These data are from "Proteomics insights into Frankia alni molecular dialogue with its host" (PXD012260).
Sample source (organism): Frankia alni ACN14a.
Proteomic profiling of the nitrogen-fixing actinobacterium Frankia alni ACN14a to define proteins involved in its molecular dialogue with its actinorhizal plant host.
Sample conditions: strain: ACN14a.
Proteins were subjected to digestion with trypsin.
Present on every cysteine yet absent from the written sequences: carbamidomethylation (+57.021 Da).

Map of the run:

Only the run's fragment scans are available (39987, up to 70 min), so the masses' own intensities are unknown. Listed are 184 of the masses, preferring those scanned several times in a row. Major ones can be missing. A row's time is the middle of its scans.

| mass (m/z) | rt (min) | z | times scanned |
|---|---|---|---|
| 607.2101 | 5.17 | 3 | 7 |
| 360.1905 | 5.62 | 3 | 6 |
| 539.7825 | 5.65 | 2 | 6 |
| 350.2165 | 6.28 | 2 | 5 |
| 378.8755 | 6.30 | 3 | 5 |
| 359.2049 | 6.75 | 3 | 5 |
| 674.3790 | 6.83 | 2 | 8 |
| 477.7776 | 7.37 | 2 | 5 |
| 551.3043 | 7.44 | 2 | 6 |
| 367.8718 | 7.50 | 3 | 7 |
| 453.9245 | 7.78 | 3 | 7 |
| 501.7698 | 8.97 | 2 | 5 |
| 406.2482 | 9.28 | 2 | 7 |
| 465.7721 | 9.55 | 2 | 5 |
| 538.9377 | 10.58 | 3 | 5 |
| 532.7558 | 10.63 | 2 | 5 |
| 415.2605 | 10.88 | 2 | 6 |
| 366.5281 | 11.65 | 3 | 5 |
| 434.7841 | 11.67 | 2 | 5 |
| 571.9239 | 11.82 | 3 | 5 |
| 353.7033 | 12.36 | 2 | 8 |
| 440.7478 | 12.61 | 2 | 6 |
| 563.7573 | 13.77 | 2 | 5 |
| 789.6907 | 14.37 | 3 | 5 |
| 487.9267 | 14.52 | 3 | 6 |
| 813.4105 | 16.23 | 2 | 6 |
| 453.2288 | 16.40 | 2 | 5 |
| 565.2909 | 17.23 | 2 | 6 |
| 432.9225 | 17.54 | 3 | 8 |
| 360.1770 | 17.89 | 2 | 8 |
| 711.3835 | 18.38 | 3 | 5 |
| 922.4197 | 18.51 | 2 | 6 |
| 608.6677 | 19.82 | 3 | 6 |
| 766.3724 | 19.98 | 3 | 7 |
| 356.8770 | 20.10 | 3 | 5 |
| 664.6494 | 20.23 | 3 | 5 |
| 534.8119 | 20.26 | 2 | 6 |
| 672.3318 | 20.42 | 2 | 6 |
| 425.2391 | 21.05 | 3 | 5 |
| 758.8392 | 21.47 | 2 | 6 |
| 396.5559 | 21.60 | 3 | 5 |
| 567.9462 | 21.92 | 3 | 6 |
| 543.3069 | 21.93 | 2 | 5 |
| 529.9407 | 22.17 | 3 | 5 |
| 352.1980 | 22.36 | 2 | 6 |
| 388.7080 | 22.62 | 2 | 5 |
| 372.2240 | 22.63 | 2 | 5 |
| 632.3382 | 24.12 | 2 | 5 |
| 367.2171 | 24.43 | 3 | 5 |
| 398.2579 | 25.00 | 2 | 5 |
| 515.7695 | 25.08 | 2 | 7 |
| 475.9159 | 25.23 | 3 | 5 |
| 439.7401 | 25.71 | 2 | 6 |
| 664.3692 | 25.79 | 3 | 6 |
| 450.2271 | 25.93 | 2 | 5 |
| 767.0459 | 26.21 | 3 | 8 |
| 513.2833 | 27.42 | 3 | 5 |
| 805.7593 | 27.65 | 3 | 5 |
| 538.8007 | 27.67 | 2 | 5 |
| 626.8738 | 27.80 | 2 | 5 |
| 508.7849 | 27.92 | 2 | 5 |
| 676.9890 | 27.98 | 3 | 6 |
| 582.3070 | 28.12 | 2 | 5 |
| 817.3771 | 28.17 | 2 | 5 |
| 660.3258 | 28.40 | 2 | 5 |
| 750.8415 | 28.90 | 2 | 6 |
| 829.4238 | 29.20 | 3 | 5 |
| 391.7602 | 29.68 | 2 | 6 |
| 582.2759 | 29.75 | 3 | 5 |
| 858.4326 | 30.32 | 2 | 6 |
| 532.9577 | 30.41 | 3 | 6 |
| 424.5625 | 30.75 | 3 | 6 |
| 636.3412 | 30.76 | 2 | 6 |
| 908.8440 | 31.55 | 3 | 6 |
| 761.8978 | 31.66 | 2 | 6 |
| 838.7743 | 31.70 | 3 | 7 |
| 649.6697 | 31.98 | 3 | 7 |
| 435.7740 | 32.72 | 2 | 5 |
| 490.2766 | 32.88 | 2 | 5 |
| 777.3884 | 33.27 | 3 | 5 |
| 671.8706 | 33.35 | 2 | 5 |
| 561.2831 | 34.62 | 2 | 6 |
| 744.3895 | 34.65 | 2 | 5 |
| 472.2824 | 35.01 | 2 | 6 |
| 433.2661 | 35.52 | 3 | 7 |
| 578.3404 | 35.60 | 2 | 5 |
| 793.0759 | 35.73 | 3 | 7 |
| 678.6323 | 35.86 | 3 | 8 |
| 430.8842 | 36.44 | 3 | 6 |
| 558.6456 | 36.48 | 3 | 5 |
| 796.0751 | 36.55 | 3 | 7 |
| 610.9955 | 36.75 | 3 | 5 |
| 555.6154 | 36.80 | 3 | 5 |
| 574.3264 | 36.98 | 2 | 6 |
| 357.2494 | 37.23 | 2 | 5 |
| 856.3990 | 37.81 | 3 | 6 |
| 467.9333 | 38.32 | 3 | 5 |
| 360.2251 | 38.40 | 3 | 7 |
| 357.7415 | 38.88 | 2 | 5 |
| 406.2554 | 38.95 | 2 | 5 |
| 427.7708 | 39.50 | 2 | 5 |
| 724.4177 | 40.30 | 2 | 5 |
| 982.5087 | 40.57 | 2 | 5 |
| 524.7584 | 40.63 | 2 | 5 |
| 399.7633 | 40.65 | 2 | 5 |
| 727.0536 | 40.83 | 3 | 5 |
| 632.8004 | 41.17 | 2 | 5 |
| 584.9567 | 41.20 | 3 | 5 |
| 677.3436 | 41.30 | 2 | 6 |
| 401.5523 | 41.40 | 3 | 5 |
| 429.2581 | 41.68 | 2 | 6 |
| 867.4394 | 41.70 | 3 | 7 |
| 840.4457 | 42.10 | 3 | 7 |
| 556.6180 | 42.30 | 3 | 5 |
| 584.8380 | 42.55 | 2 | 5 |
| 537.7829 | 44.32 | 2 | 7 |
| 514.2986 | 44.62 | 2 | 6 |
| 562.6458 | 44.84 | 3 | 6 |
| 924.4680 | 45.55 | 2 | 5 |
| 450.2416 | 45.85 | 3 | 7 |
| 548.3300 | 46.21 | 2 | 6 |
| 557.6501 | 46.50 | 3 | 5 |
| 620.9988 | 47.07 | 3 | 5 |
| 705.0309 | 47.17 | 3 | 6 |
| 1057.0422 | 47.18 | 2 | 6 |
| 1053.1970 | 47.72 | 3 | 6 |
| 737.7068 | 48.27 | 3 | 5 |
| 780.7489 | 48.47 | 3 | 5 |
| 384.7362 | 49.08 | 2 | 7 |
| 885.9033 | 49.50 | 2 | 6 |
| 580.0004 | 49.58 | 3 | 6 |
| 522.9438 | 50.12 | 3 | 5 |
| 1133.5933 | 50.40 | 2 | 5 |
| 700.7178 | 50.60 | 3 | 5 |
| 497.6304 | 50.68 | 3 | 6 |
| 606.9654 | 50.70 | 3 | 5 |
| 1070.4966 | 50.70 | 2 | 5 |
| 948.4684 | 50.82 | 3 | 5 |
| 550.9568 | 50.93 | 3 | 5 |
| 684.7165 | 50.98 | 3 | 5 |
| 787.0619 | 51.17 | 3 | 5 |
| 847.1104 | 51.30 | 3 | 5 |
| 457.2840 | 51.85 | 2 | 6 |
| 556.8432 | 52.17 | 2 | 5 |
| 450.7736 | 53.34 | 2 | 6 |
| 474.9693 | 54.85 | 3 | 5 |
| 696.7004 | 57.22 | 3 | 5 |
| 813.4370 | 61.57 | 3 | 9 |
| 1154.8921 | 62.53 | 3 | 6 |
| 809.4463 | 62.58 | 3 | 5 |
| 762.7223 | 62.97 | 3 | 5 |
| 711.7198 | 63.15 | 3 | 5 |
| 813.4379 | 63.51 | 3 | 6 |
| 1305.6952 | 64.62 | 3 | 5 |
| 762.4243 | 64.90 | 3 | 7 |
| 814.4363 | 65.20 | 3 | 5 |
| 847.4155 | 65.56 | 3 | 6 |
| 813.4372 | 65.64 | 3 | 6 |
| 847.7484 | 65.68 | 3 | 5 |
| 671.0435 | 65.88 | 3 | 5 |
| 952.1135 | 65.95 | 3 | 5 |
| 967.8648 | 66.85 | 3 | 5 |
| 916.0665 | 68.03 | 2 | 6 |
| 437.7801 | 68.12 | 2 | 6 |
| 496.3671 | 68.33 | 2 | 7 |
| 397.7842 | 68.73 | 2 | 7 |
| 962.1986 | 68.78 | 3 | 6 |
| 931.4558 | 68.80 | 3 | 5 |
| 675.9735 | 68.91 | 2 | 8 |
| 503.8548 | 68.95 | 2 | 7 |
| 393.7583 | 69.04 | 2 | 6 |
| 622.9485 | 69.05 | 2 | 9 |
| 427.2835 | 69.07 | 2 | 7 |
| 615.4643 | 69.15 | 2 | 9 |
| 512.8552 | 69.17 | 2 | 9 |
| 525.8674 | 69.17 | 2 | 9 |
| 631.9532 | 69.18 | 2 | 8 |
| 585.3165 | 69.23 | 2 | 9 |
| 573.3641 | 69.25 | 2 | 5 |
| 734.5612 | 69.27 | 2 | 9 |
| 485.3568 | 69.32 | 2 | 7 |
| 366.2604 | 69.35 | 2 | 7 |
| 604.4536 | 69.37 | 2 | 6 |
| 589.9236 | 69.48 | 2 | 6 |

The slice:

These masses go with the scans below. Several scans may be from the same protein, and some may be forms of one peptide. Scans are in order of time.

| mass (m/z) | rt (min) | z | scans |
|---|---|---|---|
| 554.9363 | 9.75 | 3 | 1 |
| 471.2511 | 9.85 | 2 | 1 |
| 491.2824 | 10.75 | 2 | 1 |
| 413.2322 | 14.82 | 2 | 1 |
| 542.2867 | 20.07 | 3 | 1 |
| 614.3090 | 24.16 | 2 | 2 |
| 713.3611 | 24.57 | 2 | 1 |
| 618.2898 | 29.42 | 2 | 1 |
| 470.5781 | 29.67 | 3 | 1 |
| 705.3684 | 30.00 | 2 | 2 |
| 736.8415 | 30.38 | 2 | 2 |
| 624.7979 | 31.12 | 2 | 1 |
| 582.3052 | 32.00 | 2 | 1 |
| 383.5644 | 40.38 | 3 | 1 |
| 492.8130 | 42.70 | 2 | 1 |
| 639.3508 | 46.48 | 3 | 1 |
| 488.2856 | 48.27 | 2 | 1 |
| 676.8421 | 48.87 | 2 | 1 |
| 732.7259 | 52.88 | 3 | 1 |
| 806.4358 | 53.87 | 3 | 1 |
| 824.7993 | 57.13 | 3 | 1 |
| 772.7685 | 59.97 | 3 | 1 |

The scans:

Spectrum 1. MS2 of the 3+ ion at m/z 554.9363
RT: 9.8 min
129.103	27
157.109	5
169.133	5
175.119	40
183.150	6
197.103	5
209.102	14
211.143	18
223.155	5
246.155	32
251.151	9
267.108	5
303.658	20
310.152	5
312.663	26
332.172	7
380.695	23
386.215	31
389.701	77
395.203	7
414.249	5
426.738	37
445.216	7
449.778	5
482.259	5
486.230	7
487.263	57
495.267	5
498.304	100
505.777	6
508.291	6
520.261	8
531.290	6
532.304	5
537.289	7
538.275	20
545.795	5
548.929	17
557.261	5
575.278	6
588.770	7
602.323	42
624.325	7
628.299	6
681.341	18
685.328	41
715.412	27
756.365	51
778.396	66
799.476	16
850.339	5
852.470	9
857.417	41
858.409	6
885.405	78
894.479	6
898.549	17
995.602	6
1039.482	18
Peak assignments: none
Proposed peptide: no peptide assigned
Several fragments fit a peptide of similar m/z: KEHIAVGEAR, 2+, precursor 555.31. Ions: y1 (175.12), y2 (246.16), b3 (395.20), b4 (508.29), y5 (531.29), y6 (602.32), y7 (715.41), y8 (852.47)

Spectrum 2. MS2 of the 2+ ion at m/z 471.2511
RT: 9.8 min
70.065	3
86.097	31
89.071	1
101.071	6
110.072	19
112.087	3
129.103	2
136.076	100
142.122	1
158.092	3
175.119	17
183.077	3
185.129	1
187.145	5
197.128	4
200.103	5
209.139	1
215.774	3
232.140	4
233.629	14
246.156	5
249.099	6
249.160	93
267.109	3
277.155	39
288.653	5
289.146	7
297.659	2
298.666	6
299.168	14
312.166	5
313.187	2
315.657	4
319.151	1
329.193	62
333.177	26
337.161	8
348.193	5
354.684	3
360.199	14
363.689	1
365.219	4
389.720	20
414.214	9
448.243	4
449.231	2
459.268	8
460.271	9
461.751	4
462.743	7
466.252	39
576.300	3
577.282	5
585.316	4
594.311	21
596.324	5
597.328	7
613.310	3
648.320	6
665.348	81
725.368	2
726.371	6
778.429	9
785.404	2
Peak assignments: y1 +R (175.12), y2 +G (232.14), y3 +P (329.19), y4 +H (466.25), y4 2+ (233.63), y5 +Q (594.31), y5 2+ (297.66), y6 +A (665.35), y6 2+ (333.18), y7 +L (778.43), y7 2+ (389.72), b2 +YL (277.16), b3 +A (348.19), b5 +QH (613.31), y1-NH3 (158.09), y3-NH3 (312.17), y4-H2O (448.24), y5-NH3 (577.28), y5-NH3 2+ (289.15), y6-NH3 (648.32), a2 (249.16), a5 (585.32), int. LA (185.13), int. AQ (200.10), int. LAQ (313.19), int. AQH (337.16), Imm-P (70.07), Imm-L/I (86.10), Imm-Q (101.07), Imm-H (110.07), Imm-R-NH3 (112.09), Imm-Y (136.08)
Proposed peptide: YLAQHPGR
Confidence: 0.99
Protein: Transcriptional regulatory protein glnR (FRAAL0936, Q0RS63)

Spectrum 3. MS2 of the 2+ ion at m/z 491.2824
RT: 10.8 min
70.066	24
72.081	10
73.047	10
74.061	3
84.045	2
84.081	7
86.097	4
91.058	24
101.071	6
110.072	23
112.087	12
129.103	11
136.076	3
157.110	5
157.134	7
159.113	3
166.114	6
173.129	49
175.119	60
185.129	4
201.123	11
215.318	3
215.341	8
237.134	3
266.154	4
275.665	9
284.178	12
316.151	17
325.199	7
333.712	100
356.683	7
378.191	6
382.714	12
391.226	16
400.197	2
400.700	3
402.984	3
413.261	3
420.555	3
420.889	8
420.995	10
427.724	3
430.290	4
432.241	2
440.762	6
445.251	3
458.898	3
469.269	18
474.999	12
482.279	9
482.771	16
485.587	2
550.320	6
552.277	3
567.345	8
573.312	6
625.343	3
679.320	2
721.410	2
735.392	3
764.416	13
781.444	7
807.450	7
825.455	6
Peak assignments: y1 +R (175.12), y3 +VR (430.29), y4 +H (567.35), y4 2+ (284.18), y5 2+ +V (333.71), y6 +D (781.44), y6 2+ (391.23), y7 2+ +V (440.76), b2 +TV (201.12), b3 +D (316.15), b5 +VH (552.28), b7 +VR (807.45), y1-H2O (157.11), y3-NH3 (413.26), y4-NH3 (550.32), y4-NH3 2+ (275.67), y5-NH3 2+ (325.20), y6-NH3 (764.42), y6-NH3 2+ (382.71), y7-NH3 2+ (432.24), a1 (74.06), a2 (173.13), parent-H2O 2+ (482.28), parent-NH3 2+ (482.77), int. VH (237.13), Imm-V (72.08), Imm-H (110.07), Imm-R-NH3 (112.09)
Proposed peptide: TVDVHVRR
Confidence: 0.99
Protein: Transcriptional regulatory protein glnR (FRAAL0936, Q0RS63)

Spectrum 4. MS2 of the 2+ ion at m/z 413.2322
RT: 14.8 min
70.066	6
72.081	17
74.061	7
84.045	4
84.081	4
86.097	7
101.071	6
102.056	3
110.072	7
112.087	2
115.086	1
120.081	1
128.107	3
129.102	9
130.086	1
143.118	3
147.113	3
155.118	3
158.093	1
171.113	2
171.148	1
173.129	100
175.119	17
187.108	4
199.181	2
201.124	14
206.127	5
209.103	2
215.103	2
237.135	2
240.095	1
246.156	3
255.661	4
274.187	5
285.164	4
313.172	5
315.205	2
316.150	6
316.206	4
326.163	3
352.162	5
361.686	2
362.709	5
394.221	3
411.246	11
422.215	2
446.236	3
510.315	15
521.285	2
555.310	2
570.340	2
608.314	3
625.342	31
Compared with scan 3, the neutral mass is about 156.10 Da lighter. Recurring here: scan 3's b2, b3 and y1. Moved by the same mass, divided by the ion's charge: scan 3's y3 to 274.19 (y2 here), y4 to 411.25 (y3 here), y5 2+ to 255.66 (y4 2+ here), y6 to 625.34 (y5 here), y6 2+ to 313.17 (y5 2+ here).
Peak assignments: y1 +R (175.12), y2 +V (274.19), y3 +H (411.25), y4 +V (510.32), y4 2+ (255.66), y5 +D (625.34), y5 2+ (313.17), y6 2+ +V (362.71), b2 +TV (201.12), b3 +D (316.15), y1-NH3 (158.09), y3-NH3 (394.22), y5-NH3 (608.31), a1 (74.06), a2 (173.13), int. VD-CO (187.11), int. VD (215.10), int. VH (237.14), int. DVH (352.16), Imm-V (72.08), Imm-H (110.07), Imm-R-NH3 (112.09)
Proposed peptide: TVDVHVR
Confidence: 0.99
Protein: Transcriptional regulatory protein glnR (FRAAL0936, Q0RS63)

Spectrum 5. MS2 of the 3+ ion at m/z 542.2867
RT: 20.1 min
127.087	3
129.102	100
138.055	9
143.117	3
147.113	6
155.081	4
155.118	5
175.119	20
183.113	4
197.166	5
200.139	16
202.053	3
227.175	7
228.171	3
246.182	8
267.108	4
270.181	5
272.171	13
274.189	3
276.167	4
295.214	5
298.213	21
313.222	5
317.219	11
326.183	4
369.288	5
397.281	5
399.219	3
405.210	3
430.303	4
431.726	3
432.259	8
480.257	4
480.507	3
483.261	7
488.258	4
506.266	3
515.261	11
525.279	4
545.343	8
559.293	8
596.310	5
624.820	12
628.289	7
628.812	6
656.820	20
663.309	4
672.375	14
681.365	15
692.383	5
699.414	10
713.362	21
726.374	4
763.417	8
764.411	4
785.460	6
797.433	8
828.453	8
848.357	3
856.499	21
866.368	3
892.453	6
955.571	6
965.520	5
Peak assignments: y1 +R (175.12), y2 +V (274.19), y4 +GT (432.26), y5 +I (545.34), y6 +M[Oxidation] (692.38), y7 +A (763.42), y8 +E (892.45), y9 2+ +H (515.26), y12 2+ +GPE (656.82), y13 2+ +L (713.36), b2 +AK (200.14), b3 +L (313.22), b8 2+ (431.73), y7-CH4SO (699.41), y8-CH4SO (828.45), y9-CH4SO (965.52), y9-CH4SO 2+ (483.26), y12-CH4SO 2+ (624.82), y13-CH4SO 2+ (681.37), b2-NH3 (183.11), b3-H2O (295.21)
Proposed peptide: AKLGPEHEAM[Oxidation]IGTVR
Confidence: 0.99
Protein: Transcriptional regulatory protein glnR (FRAAL0936, Q0RS63)

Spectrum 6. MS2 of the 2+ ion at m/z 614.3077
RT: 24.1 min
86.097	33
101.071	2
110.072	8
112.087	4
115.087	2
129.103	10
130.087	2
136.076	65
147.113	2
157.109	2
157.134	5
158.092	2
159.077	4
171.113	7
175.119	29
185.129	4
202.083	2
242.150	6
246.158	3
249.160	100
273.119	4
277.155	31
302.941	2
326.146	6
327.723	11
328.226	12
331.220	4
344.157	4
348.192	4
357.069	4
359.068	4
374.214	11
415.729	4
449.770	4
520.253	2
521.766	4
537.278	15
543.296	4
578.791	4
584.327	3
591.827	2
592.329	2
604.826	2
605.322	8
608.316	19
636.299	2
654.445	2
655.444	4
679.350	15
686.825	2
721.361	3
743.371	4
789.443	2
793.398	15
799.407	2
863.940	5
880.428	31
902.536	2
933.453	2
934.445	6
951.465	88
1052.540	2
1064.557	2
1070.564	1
Peak assignments: y1 +R (175.12), y2 +A (246.16), y4 +GA (374.21), y5 +Y (537.28), y6 +A (608.32), y7 +A (679.35), y8 +N (793.40), y9 +S (880.43), y10 +A (951.47), y11 +I (1064.56), b2 +YI (277.16), b3 +A (348.19), y1-H2O (157.11), y1-NH3 (158.09), y5-NH3 (520.25), y10-H2O (933.45), y10-NH3 (934.45), a2 (249.16), int. IA-CO (157.13), int. AS (159.08), int. IA (185.13), int. SN (202.08), int. ASN (273.12), int. ASNA (344.16), Imm-L/I (86.10), Imm-R-NH3 (112.09), Imm-Y (136.08)
Proposed peptide: YIASNAAYGAAR
Confidence: 0.99
Protein: Thymidylate kinase (tmk, Q0RSW2)

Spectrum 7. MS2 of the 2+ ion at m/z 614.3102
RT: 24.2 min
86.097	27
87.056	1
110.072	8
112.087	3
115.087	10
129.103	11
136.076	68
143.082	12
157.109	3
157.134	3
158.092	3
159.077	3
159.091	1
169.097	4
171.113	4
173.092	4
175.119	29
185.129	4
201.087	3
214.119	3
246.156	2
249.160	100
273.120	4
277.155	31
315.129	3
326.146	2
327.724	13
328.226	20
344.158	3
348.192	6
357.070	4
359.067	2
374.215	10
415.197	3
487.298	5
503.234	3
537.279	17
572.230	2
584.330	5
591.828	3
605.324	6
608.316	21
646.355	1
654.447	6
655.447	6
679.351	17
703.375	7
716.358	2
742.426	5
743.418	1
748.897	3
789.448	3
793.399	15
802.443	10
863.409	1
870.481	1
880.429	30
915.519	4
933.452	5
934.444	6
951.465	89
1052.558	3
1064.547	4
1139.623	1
The same precursor as scan 6 and at about the same time. The peaks in common include that scan's y4, y5, y6, y7, y8, y9, y10 and y11.
Peak assignments: y1 +R (175.12), y2 +A (246.16), y4 +GA (374.22), y5 +Y (537.28), y6 +A (608.32), y7 +A (679.35), y8 +N (793.40), y9 +S (880.43), y10 +A (951.47), y11 +I (1064.55), b2 +YI (277.16), b3 +A (348.19), y1-H2O (157.11), y1-NH3 (158.09), y9-NH3 (863.41), y10-H2O (933.45), y10-NH3 (934.44), a2 (249.16), int. AA-CO (115.09), int. AA (143.08), int. IA-CO (157.13), int. AS (159.08), int. IA (185.13), int. ASN (273.12), int. ASNA (344.16), Imm-L/I (86.10), Imm-N (87.06), Imm-R-NH3 (112.09), Imm-Y (136.08)
Proposed peptide: YIASNAAYGAAR
Confidence: 0.99
Protein: Thymidylate kinase (tmk, Q0RSW2)

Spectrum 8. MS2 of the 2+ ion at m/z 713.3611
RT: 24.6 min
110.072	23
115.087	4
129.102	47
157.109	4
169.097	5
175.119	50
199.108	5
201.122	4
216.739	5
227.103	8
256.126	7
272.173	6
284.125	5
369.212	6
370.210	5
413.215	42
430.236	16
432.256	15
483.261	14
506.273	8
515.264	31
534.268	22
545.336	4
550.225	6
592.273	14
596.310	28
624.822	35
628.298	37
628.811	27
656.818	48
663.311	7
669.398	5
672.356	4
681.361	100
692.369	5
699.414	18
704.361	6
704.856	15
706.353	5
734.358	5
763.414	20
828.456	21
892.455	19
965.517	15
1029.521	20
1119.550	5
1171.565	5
Against scan 5, the neutral mass is about 199.13 Da lighter. The peaks in common include scan 5's y1, y4, y5, y6, y7, y8, y9 2+ and y12 2+.
Peak assignments: y1 +R (175.12), y4 +GTV (432.26), y5 +I (545.34), y6 +M[Oxidation] (692.37), y7 +A (763.41), y8 +E (892.46), y9 +H (1029.52), y9 2+ (515.26), y11 2+ +PE (628.30), y12 2+ +G (656.82), b5 (534.27), b6 +E (663.31), b7 +A (734.36), y1-H2O (157.11), y7-CH4SO (699.41), y8-CH4SO (828.46), y9-CH4SO (965.52), y9-CH4SO 2+ (483.26), y11-CH4SO 2+ (596.31), y12-CH4SO 2+ (624.82), a5 (506.27), a7 (706.35), parent-CH4SO 2+ (681.36), parent-H2O 2+ (704.36), parent-NH3 2+ (704.86), int. PE-CO (199.11), int. TV (201.12), int. PE (227.10), int. GPE (284.13), Imm-H (110.07)
Proposed peptide: LGPEHEAM[Oxidation]IGTVR
Confidence: 0.99
Protein: Transcriptional regulatory protein glnR (FRAAL0936, Q0RS63)

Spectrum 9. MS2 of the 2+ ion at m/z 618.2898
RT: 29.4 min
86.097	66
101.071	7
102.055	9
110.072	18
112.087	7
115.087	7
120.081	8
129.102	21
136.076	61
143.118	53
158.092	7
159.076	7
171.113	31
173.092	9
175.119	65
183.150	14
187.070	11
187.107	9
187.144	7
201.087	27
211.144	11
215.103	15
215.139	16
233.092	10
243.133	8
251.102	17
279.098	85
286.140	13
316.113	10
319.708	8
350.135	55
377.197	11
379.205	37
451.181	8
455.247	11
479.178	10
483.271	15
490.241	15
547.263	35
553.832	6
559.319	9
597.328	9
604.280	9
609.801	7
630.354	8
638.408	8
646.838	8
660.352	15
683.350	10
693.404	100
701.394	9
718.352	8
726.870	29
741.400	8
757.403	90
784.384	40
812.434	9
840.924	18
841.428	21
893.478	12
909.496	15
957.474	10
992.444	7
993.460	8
Peak assignments: y1 +R (175.12), y4 +PAM[Oxidation] (490.24), y5 +G (547.26), y6 +L (660.35), y7 +P (757.40), y7 2+ (379.21), y9 +AE (957.47), b2 +YD (279.10), b3 +A (350.14), b4 +E (479.18), y1-NH3 (158.09), y5-CH4SO (483.27), y7-CH4SO (693.40), y9-CH4SO (893.48), a2 (251.10), a4 (451.18), int. LG-CO (143.12), int. DA-CO (159.08), int. LG (171.11), int. AE-CO (173.09), int. PL-CO (183.15), int. DA (187.07), int. AE (201.09), int. PL (211.14), int. DAE (316.11), Imm-L/I (86.10), Imm-E (102.06), Imm-R-NH3 (112.09), Imm-Y (136.08)
Proposed peptide: YDAEPLGPAM[Oxidation]R
Confidence: 0.99
Protein: Thymidylate kinase (tmk, Q0RSW2)

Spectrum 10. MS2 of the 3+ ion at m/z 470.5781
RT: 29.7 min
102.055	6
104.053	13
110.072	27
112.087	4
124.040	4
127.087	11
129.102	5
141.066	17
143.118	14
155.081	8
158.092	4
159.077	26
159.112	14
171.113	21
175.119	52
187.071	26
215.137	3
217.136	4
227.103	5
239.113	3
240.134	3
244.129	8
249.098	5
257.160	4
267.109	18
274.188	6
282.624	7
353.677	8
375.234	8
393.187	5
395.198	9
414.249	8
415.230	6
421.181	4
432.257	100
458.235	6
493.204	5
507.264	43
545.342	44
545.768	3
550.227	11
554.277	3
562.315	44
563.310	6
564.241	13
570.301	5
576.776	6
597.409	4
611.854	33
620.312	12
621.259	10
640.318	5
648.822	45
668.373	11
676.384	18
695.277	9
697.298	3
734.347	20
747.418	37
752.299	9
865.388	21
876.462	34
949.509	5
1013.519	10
Against scan 8, the neutral mass is about 16.00 Da lighter. Recurring here: that scan's b7, y1, y4 and y5. Moved by the same mass, divided by the ion's charge: scan 8's y6 to 676.38, y7 to 747.42, y8 to 876.46, y9 to 1013.52, y9 2+ to 507.26.
Peak assignments: y1 +R (175.12), y2 +V (274.19), y3 +T (375.23), y4 +G (432.26), y5 +I (545.34), y6 +M (676.38), y7 +A (747.42), y8 +E (876.46), y9 +H (1013.52), y9 2+ (507.26), y11 2+ +PE (620.31), y12 2+ +G (648.82), b2 +LG (171.11), b7 (734.35), b8 +M (865.39), y1-NH3 (158.09), y2-NH3 (257.16), y4-H2O (414.25), y4-NH3 (415.23), a2 (143.12), int. GP-CO (127.09), int. GT-H2O (141.07), int. GP (155.08), int. GT (159.08), int. PE (227.10), int. EH-CO (239.11), int. EH-H2O (249.10), int. EH (267.11), int. GPEH (421.18), int. PEHE (493.20), int. PEHEA (564.24), int. PEHEAM (695.28), Imm-E (102.06), Imm-M (104.05), Imm-H (110.07), Imm-R-NH3 (112.09)
Proposed peptide: LGPEHEAMIGTVR
Confidence: 0.99
Protein: Transcriptional regulatory protein glnR (FRAAL0936, Q0RS63)

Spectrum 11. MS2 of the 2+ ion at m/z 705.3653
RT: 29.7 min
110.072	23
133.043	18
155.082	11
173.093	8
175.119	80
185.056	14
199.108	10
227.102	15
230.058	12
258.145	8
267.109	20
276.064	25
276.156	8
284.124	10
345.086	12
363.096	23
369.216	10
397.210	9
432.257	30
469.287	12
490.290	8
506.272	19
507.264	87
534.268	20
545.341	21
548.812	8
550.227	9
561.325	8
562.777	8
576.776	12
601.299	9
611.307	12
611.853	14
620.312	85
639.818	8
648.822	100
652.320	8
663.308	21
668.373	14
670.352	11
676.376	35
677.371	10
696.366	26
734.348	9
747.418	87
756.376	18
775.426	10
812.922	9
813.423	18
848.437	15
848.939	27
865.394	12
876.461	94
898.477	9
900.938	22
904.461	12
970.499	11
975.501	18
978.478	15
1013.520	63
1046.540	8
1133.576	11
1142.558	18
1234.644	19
Same neutral mass as scan 10, at another charge and at about the same time. Recurring here: that scan's y5, y6, y7, y8, y9, y9 2+, y11 2+ and y12 2+.
Peak assignments: y1 +R (175.12), y4 +GTV (432.26), y5 +I (545.34), y6 +M (676.38), y7 +A (747.42), y8 +E (876.46), y9 +H (1013.52), y9 2+ (507.26), y10 +E (1142.56), y11 2+ +P (620.31), y12 2+ +G (648.82), b4 (397.21), b5 +H (534.27), b6 +E (663.31), b7 +A (734.35), b8 +M (865.39), b9 +I (978.48), y10-H2O 2+ (562.78), y11-H2O 2+ (611.31), y12-H2O 2+ (639.82), a4 (369.22), a5 (506.27), int. GP (155.08), int. PE-CO (199.11), int. PE (227.10), int. GTV (258.15), int. EH (267.11), int. GPE (284.12), Imm-H (110.07)
Proposed peptide: LGPEHEAMIGTVR
Confidence: 0.99
Protein: Transcriptional regulatory protein glnR (FRAAL0936, Q0RS63)
Further peaks fit a co-eluting peptide: CDSAAEVDATIEK, 2+, precursor 704.82. Ions: b2 (276.06), y2 (276.16), b3 (363.10), y4 (490.29), y5 (561.33), y8 (904.46), y9 (975.50), y10 (1046.54), y11 (1133.58)

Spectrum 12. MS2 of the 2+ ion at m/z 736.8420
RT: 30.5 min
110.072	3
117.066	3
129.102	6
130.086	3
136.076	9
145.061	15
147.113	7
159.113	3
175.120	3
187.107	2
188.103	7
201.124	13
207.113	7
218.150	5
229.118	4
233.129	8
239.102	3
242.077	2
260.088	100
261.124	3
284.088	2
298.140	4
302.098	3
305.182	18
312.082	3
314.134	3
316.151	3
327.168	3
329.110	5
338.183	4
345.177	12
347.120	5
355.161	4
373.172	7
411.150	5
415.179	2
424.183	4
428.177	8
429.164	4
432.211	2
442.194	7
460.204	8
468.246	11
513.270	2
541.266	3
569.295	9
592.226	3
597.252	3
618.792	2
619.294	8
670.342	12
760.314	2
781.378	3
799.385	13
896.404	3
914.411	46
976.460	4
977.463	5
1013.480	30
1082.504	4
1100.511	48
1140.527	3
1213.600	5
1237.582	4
Peak assignments: y1 +K (147.11), y2 +A (218.15), y3 +S (305.18), y4 +Y (468.25), y5 +T (569.30), y6 +T (670.34), y7 +E (799.39), y8 +D (914.41), y9 +V (1013.48), y10 +S (1100.51), y11 +L (1213.60), b2 +SG (145.06), b3 +D (260.09), b4 +L (373.17), b5 +S (460.20), y1-H2O (129.10), y1-NH3 (130.09), y2-NH3 (201.12), y7-H2O (781.38), y8-H2O (896.40), y10-H2O (1082.50), b3-H2O (242.08), b4-H2O (355.16), b5-H2O (442.19), b6-H2O (541.27), a2 (117.07), a4 (345.18), a5 (432.21), int. SV-CO (159.11), int. SV (187.11), int. DL (229.12), int. DLS-H2O (298.14), int. DLS (316.15), Imm-Y (136.08)
Proposed peptide: SGDLSVDETTYSAK
Confidence: 0.99
Protein: Transcriptional regulatory protein glnR (FRAAL0936, Q0RS63)

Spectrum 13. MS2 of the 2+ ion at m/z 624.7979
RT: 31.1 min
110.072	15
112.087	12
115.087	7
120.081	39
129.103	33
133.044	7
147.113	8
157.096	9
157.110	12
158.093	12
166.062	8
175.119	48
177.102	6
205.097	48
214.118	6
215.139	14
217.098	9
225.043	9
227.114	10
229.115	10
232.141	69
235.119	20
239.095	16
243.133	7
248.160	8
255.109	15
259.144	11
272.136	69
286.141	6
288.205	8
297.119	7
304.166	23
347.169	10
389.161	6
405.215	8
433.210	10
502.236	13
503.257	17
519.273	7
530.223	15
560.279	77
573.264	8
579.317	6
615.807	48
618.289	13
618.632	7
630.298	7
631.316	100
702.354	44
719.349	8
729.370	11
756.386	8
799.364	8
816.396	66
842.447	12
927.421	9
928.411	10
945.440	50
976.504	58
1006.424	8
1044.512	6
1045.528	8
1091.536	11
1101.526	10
Peak assignments: y1 +R (175.12), y2 +G (232.14), y3 +D (347.17), y5 +GV (503.26), y6 +G (560.28), y7 +A (631.32), y8 +A (702.35), y9 +N (816.40), y10 +E (945.44), y11 +V (1044.51), y12 +G (1101.53), b2 +FG (205.10), b3 +V (304.17), b4 +E (433.21), b6 +NA (618.29), y1-H2O (157.11), y1-NH3 (158.09), y9-NH3 (799.36), y10-H2O (927.42), y10-NH3 (928.41), b5-NH3 (530.22), a2 (177.10), a4 (405.22), int. GV-CO (129.10), int. GV (157.10), int. GGV (214.12), int. GVE (286.14), Imm-R-NH3 (112.09), Imm-F (120.08)
Proposed peptide: FGVENAAGGVDGR
Confidence: 0.90
Protein: Leucine-binding protein domain-containing protein (FRAAL3830, Q0RJ40)
Further peaks fit a co-eluting peptide: RDPNFVLCAR, 2+, precursor 624.32. Ions: b2 (272.14), y4 (519.27), b5 (630.30), b6 (729.37), y8 (976.50), y9 (1091.54)

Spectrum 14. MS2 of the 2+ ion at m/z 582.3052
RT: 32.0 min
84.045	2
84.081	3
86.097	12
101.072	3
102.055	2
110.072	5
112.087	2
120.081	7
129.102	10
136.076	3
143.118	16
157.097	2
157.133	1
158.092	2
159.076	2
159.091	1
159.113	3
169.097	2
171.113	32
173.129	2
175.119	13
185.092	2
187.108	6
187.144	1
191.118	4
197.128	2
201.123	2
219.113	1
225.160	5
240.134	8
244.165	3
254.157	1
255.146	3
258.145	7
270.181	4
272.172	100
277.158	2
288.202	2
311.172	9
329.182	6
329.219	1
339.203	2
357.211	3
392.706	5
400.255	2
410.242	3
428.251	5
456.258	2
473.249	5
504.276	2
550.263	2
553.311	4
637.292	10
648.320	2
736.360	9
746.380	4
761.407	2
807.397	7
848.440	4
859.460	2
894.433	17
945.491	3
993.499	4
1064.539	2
Peak assignments: y1 +R (175.12), y2 +P (272.17), y4 +YD (550.26), y5 +S (637.29), y6 +V (736.36), y7 +A (807.40), y8 +S (894.43), y9 +V (993.50), y10 +A (1064.54), b2 +VA (171.11), b3 +V (270.18), b4 +S (357.21), b5 +A (428.25), y1-NH3 (158.09), y2-NH3 (255.15), b4-H2O (339.20), b5-H2O (410.24), a2 (143.12), a4 (329.22), a5 (400.26), int. SA (159.08), int. VS-CO (159.11), int. VS-H2O (169.10), int. VS (187.11), int. AVS-H2O (240.13), int. AVS (258.15), int. AVSA (329.18), Imm-R-NH3 (112.09), Imm-Y (136.08)
Proposed peptide: VAVSAVSYDPR
Confidence: 0.99
Protein: Leucine-binding protein domain-containing protein (FRAAL3830, Q0RJ40)
Further peaks fit a co-eluting peptide: FAPSLSESTPK, 2+, precursor 582.30. Ions: b2 (219.11), y2 (244.17), y6 (648.32), y7 (761.41), y8 (848.44), y9 (945.49)

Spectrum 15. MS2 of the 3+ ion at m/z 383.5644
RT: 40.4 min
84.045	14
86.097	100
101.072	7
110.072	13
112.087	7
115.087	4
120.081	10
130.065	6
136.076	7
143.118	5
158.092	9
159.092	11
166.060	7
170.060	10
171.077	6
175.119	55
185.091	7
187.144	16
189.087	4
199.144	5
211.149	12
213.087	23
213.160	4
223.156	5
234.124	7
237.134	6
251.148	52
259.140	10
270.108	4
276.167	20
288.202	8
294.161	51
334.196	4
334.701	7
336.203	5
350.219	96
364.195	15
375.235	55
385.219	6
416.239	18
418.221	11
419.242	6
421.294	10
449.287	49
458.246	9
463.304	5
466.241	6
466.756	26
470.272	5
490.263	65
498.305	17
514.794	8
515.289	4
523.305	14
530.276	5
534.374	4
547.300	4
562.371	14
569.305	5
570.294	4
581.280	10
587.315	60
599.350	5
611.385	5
Peak assignments: y1 +R (175.12), y2 +T (276.17), y3 +V (375.24), y4 +D (490.26), y5 +P (587.32), y5 2+ (294.16), b2 +LH (251.15), b3 +V (350.22), b4 +V (449.29), b5 +I (562.37), y1-NH3 (158.09), y2-NH3 (259.14), y5-H2O (569.31), y5-NH3 (570.29), a2 (223.16), a4 (421.29), a5 (534.37), int. PD-CO (185.09), int. VV (199.14), int. PD (213.09), int. VI (213.16), int. HV (237.13), int. HVV (336.20), Imm-L/I (86.10), Imm-H (110.07), Imm-R-NH3 (112.09)
Proposed peptide: LHVVIPDVTR
Confidence: 0.99
Protein: Type II/type IV pathway secretion protein (FRAAL1319, Q0RR43)

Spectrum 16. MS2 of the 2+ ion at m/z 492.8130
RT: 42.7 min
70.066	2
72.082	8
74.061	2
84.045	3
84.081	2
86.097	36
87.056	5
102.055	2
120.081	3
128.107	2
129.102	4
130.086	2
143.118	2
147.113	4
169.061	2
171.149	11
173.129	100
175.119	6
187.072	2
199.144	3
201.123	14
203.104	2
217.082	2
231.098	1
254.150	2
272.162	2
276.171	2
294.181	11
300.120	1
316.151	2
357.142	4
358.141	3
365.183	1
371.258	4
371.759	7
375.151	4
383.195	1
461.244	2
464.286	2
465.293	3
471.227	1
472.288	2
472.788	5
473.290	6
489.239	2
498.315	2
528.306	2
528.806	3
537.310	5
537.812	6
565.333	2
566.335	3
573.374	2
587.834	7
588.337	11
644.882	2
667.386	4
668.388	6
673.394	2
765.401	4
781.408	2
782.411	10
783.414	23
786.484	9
Peak assignments: y1 +R (175.12), y5 (573.37), y8 +GGV (786.48), b2 +VV (199.14), a2 (171.15), Imm-V (72.08), Imm-T (74.06), Imm-L/I (86.10)
Proposed peptide: VVGGVLTLAR
Confidence: 0.90
Protein: Glycerate kinase I (garK, Q0RAY2)
Further peaks fit a co-eluting peptide: SLDTTGIFK, 2+, precursor 491.27. Ions: y1 (147.11), b2 (201.12), y2 (294.18), b3 (316.15), y4 (464.29), y5 (565.33), y7 (781.41)

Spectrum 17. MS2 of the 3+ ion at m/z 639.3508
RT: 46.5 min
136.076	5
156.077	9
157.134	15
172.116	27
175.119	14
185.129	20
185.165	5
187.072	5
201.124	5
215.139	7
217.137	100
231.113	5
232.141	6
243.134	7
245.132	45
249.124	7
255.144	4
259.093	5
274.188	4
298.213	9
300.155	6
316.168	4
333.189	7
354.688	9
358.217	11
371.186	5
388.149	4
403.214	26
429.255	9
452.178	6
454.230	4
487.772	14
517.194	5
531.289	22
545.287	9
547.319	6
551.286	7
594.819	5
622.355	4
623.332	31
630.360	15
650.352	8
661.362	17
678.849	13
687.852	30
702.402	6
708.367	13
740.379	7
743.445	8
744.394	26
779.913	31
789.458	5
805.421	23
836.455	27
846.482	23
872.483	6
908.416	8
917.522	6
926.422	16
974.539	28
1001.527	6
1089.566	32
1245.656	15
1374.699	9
Peak assignments: y1 +R (175.12), y2 +G (232.14), y3 +T (333.19), y5 +TL (547.32), y6 +N (661.36), y7 +K (789.46), y8 +G (846.48), y9 +A (917.52), y10 +G (974.54), y10 2+ (487.77), y11 +D (1089.57), y11 2+ (545.29), y12 2+ +V (594.82), y13 +G (1245.66), y13 2+ (623.33), y14 +E (1374.70), y14 2+ (687.85), y15 2+ +I (744.39), y16 2+ +A (779.91), y17 2+ +I (836.46), b2 +MI (245.13), b3 +I (358.22), b4 +A (429.26), y14-H2O 2+ (678.85), a2 (217.14), int. IA-CO (157.13), int. IA (185.13), int. EG (187.07), int. TL (215.14), int. IE (243.13), int. IIA (298.21), int. IEG (300.16)
Proposed peptide: MIIAIEGVDGAGKNTLTGR
Confidence: 0.90
Protein: Thymidylate kinase (tmk, Q0RSW2)

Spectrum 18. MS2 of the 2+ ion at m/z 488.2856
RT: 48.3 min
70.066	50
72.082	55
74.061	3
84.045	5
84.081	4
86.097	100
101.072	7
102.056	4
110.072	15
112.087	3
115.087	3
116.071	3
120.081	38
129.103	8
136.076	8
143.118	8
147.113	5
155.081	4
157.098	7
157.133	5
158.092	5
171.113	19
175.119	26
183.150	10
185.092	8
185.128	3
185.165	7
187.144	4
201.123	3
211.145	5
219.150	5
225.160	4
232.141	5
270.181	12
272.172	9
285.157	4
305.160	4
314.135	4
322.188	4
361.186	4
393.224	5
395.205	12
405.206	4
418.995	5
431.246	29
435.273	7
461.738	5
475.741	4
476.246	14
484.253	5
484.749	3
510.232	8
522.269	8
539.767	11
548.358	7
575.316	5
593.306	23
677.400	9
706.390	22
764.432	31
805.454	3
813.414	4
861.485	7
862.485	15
Peak assignments: y1 +R (175.12), y2 +F (322.19), y3 +A (393.22), y4 +E (522.27), y5 +A (593.31), y6 +L (706.39), y7 +V (805.45), y8 +G (862.49), b2 +IG (171.11), b3 +V (270.18), y1-NH3 (158.09), y2-NH3 (305.16), a2 (143.12), int. GV-CO (129.10), int. GV (157.10), int. LA-CO (157.13), int. LA (185.13), Imm-V (72.08), Imm-E-H2O (84.05), Imm-L/I (86.10), Imm-E (102.06), Imm-R-NH3 (112.09), Imm-F (120.08)
Proposed peptide: IGVLAEAFR
Confidence: 0.99
Protein: Isochorismatase (FRAAL3398, Q0RKB6)

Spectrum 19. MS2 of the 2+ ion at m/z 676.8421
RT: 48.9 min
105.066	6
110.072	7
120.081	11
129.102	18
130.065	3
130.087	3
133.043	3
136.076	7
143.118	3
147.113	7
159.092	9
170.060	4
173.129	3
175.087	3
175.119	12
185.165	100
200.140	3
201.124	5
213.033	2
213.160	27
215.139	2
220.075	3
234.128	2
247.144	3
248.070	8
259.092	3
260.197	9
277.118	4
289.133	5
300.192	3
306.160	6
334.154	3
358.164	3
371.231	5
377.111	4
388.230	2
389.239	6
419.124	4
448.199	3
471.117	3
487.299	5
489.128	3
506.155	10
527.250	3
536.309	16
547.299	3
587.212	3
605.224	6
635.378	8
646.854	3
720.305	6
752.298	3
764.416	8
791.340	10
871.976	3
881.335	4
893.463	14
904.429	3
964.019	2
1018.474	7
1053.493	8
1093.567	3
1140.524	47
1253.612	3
Peak assignments: y1 +K (147.11), y2 +L (260.20), y3 +E (389.24), y4 +F (536.31), y5 +V (635.38), y6 +E (764.42), y7 +E (893.46), y8 +C (1053.49), y8 2+ (527.25), y9 +S (1140.52), y10 +I (1253.61), b2 +VI (213.16), b3 +S (300.19), y1-H2O (129.10), y1-NH3 (130.09), y3-H2O (371.23), a2 (185.17), int. IS-CO (173.13), int. IS (201.12), int. SC-CO (220.08), int. VF (247.14), int. SC (248.07), int. EE (259.09), int. FE (277.12), int. SCE (377.11), int. CEE (419.12), int. SCEE (506.16), Imm-F (120.08), Imm-C(cam) (133.04)
Proposed peptide: VISCEEVFELK
Confidence: 0.99
Protein: Type II/type IV pathway secretion protein (FRAAL1319, Q0RR43)
Further peaks fit a co-eluting peptide: WFNLAGCDNVR, 2+, precursor 676.31. Ions: y1 (175.12), b2 (334.15), y3 (388.23), b3 (448.20), y6 (720.31), y8 (904.43), y9 (1018.47)

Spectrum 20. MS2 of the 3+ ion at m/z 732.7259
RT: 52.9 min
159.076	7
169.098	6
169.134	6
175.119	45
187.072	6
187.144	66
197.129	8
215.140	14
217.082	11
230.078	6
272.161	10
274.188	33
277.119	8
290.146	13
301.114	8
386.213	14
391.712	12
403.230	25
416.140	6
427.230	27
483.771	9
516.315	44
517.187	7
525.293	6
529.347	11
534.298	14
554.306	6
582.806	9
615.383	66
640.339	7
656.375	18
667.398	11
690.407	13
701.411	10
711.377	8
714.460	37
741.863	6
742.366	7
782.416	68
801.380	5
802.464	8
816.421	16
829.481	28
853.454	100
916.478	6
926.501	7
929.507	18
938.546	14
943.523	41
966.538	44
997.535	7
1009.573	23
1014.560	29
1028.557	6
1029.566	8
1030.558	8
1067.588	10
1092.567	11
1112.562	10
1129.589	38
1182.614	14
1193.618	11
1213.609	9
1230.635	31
Peak assignments: y1 +R (175.12), y2 +D (290.15), y3 +L (403.23), y4 +I (516.32), y5 +V (615.38), y7 +DV (829.48), y8 +N (943.52), y9 +A (1014.56), y10 +D (1129.59), y11 +T (1230.64), b4 (386.21), b6 +PA (554.31), b8 +LD (782.42), b8 2+ (391.71), b9 +A (853.45), b9 2+ (427.23), b10 +L (966.54), b10 2+ (483.77), b11 +T (1067.59), b11 2+ (534.30), b12 +D (1182.61), b15 2+ +AND (741.86), y8-NH3 (926.50), y9-NH3 (997.54), y10-NH3 (1112.56), y11-NH3 (1213.61), b11-H2O 2+ (525.29), b12-H2O 2+ (582.81), a10 (938.55), int. PA (169.10), int. DA (187.07), int. LT-CO (187.14), int. LT-H2O (197.13), int. LT (215.14), int. TD (217.08), int. ND (230.08), int. DAN (301.11), int. DAND (416.14), b15 2+ isotope (742.37)
Proposed peptide: AASRPALDALTDANDVVILDR
Confidence: 0.99
Protein: Thymidylate kinase (tmk, Q0RSW2)
Further peaks fit a co-eluting peptide: SAITYIDGDAGILR, 2+, precursor 732.89. Ions: b2 (159.08), b3 (272.16), y5 (529.35), y8 (816.42), y9 (929.51), y10 (1092.57), y11 (1193.62)

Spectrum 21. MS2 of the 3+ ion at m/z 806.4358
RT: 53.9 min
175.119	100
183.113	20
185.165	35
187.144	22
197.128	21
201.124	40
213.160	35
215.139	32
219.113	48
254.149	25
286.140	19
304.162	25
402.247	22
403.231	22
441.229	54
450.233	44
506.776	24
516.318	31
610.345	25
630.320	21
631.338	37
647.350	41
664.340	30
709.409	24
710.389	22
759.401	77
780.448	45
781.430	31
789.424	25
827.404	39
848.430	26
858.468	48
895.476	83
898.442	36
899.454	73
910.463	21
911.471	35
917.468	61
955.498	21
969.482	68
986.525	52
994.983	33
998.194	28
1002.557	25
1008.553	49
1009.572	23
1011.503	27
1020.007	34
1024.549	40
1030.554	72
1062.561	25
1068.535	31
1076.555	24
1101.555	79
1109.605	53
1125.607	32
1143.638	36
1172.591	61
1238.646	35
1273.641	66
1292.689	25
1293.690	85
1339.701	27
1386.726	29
Peak assignments: y1 +R (175.12), y2 +E (304.16), y3 +V (403.23), y4 +L (516.32), y5 +D (631.34), y6 +Q (759.40), y7 +V (858.47), y8 +Q (986.53), y9 +D (1101.56), y10 +A (1172.59), y11 +T (1273.64), y12 +L (1386.73), b9 (917.47), b10 +I (1030.55), b11 +L (1143.64), b9-H2O (899.45), b9-H2O 2+ (450.23), b10-H2O 2+ (506.78), a10 (1002.56), int. LV-CO (185.17), int. LT-CO (187.14), int. LT-H2O (197.13), int. LV (213.16), int. LT (215.14)
Proposed peptide: AGRSELTTTILTADQVQDLVER selected as M+1
Confidence: 0.90
Protein: Type II/type IV pathway secretion protein (FRAAL1319, Q0RR43)

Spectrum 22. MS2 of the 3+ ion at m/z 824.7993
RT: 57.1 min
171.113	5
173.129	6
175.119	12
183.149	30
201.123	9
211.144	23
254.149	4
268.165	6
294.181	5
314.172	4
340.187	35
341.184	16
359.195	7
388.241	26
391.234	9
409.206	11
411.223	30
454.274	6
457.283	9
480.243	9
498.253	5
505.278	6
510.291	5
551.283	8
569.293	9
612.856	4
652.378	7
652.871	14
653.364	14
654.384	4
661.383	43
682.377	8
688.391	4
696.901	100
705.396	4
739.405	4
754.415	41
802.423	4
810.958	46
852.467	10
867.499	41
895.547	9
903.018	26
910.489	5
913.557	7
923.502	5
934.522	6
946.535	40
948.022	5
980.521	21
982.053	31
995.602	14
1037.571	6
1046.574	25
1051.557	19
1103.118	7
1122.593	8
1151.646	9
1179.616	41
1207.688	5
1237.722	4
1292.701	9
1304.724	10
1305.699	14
Peak assignments: y1 +R (175.12), y3 +GR (388.24), y8 (913.56), y8 2+ (457.28), y11 2+ +PVD (612.86), y12 2+ +P (661.38), y13 2+ +A (696.90), y14 2+ +D (754.42), y15 2+ +L (810.96), y16 2+ +L (867.50), y17 2+ +A (903.02), y18 2+ +S (946.54), y19 2+ +A (982.05), y20 2+ +E (1046.57), y21 2+ +L (1103.12), b2 +VA (171.11), b3 +P (268.17), b5 +LE (510.29), b8 +ASA (739.41), y8-H2O (895.55), y11-NH3 (1207.69), y12-NH3 (1304.72), y12-H2O 2+ (652.38), y12-NH3 2+ (652.87), y13-NH3 2+ (688.39), y20-H2O 2+ (1037.57), int. PL-CO (183.15), int. PL (211.14), int. PPV (294.18), int. LEA (314.17), int. PLE (340.19), int. PPVD (409.21), int. APLE (411.22), int. PLEAS (498.25), int. PLEASA (569.29)
Proposed peptide: VAPLEASALLDAPPVDVIVVDGRR
Confidence: 0.99
Protein: Transcriptional regulatory protein glnR (FRAAL0936, Q0RS63)

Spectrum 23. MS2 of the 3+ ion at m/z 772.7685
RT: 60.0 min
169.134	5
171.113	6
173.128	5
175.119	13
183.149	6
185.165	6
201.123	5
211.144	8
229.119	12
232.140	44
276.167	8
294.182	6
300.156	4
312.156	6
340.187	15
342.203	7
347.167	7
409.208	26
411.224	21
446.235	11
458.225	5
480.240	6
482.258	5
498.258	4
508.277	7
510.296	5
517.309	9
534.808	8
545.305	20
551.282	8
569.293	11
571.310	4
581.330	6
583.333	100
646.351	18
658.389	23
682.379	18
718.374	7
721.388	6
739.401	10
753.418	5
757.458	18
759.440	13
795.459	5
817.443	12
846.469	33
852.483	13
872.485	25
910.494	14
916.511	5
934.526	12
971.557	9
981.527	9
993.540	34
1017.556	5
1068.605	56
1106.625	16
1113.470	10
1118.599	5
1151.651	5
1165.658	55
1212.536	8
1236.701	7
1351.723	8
Relative to scan 22, the neutral mass is about 156.09 Da lighter. The peaks in common include scan 22's b2, b5, b8 and y1. Moved by the same mass, divided by the ion's charge: that scan's y8 to 757.46 (y7 here), y11 2+ to 534.81 (y10 2+ here), y12 2+ to 583.33 (y11 2+ here).
Peak assignments: y1 +R (175.12), y2 +G (232.14), y3 +D (347.17), y4 +V (446.24), y5 +V (545.31), y6 +I (658.39), y7 +V (757.46), y8 +D (872.49), y9 +V (971.56), y10 +P (1068.61), y10 2+ (534.81), y11 +P (1165.66), y11 2+ (583.33), y12 +A (1236.70), y13 +D (1351.72), b2 +VA (171.11), b5 +PLE (510.30), b6 +A (581.33), b8 +SA (739.40), b9 +L (852.48), b8-H2O (721.39), int. PL-CO (183.15), int. LD-CO (201.12), int. PL (211.14), int. LD (229.12), int. PPV (294.18), int. LDA (300.16), int. PVD (312.16), int. PLE (340.19), int. LLD (342.20), int. PPVD (409.21), int. APLE (411.22), int. PLEAS (498.26), int. PPVDV (508.28), int. PLEASA (569.29)
Proposed peptide: VAPLEASALLDAPPVDVIVVDGR
Confidence: 0.99
Protein: Transcriptional regulatory protein glnR (FRAAL0936, Q0RS63)

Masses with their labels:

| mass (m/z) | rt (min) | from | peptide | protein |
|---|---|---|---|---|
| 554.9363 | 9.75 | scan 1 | unknown | - |
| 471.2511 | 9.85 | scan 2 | YLAQHPGR | Transcriptional regulatory protein glnR (Q0RS63) |
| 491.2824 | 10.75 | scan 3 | TVDVHVRR | Transcriptional regulatory protein glnR (Q0RS63) |
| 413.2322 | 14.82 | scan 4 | TVDVHVR | Transcriptional regulatory protein glnR (Q0RS63) |
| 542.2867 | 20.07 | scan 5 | AKLGPEHEAM[Oxidation]IGTVR | Transcriptional regulatory protein glnR (Q0RS63) |
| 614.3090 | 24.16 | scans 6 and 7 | YIASNAAYGAAR | tmk |
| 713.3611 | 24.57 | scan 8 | LGPEHEAM[Oxidation]IGTVR | Transcriptional regulatory protein glnR (Q0RS63) |
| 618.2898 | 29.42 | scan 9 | YDAEPLGPAM[Oxidation]R | tmk |
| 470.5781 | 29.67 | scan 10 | LGPEHEAMIGTVR | Transcriptional regulatory protein glnR (Q0RS63) |
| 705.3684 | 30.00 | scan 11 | LGPEHEAMIGTVR | Transcriptional regulatory protein glnR (Q0RS63) |
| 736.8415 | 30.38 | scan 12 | SGDLSVDETTYSAK | Transcriptional regulatory protein glnR (Q0RS63) |
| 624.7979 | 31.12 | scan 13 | FGVENAAGGVDGR | Leucine-binding protein domain-containing protein (Q0RJ40) |
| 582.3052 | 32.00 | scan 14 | VAVSAVSYDPR | Leucine-binding protein domain-containing protein (Q0RJ40) |
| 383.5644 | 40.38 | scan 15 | LHVVIPDVTR | Type II/type IV pathway secretion protein (Q0RR43) |
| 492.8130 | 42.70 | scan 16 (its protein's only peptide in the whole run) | VVGGVLTLAR | garK (rests on one peptide) |
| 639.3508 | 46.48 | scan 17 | MIIAIEGVDGAGKNTLTGR | tmk |
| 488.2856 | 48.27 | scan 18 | IGVLAEAFR | Isochorismatase (Q0RKB6) |
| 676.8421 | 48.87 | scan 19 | VISCEEVFELK | Type II/type IV pathway secretion protein (Q0RR43) |
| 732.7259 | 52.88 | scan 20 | AASRPALDALTDANDVVILDR | tmk |
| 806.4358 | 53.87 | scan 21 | AGRSELTTTILTADQVQDLVER selected as M+1 | Type II/type IV pathway secretion protein (Q0RR43) |
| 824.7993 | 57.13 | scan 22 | VAPLEASALLDAPPVDVIVVDGRR | Transcriptional regulatory protein glnR (Q0RS63) |
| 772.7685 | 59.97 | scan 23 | VAPLEASALLDAPPVDVIVVDGR | Transcriptional regulatory protein glnR (Q0RS63) |

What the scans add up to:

- Scans 2, 3, 4, 5, 8, 10, 11, 12, 22 and 23: 8 peptides of Transcriptional regulatory protein glnR (FRAAL0936, Q0RS63). These scans cover residues 25-48, 125-138, 156-163, 185-192 and 195-209 of its 245 residues.
- Scans 6, 7, 9, 17 and 20: 4 peptides of Thymidylate kinase (tmk, Q0RSW2). These scans cover residues 1-19, 39-49 and 77-109 of its 214 residues.
- Scans 13 and 14: 2 peptides of Leucine-binding protein domain-containing protein (FRAAL3830, Q0RJ40). These scans cover residues 33-45 and 219-229 of its 367 residues.
- Scans 15, 19 and 21: 3 peptides of Type II/type IV pathway secretion protein (FRAAL1319, Q0RR43). These scans cover residues 97-118, 144-153 and 224-234 of its 427 residues.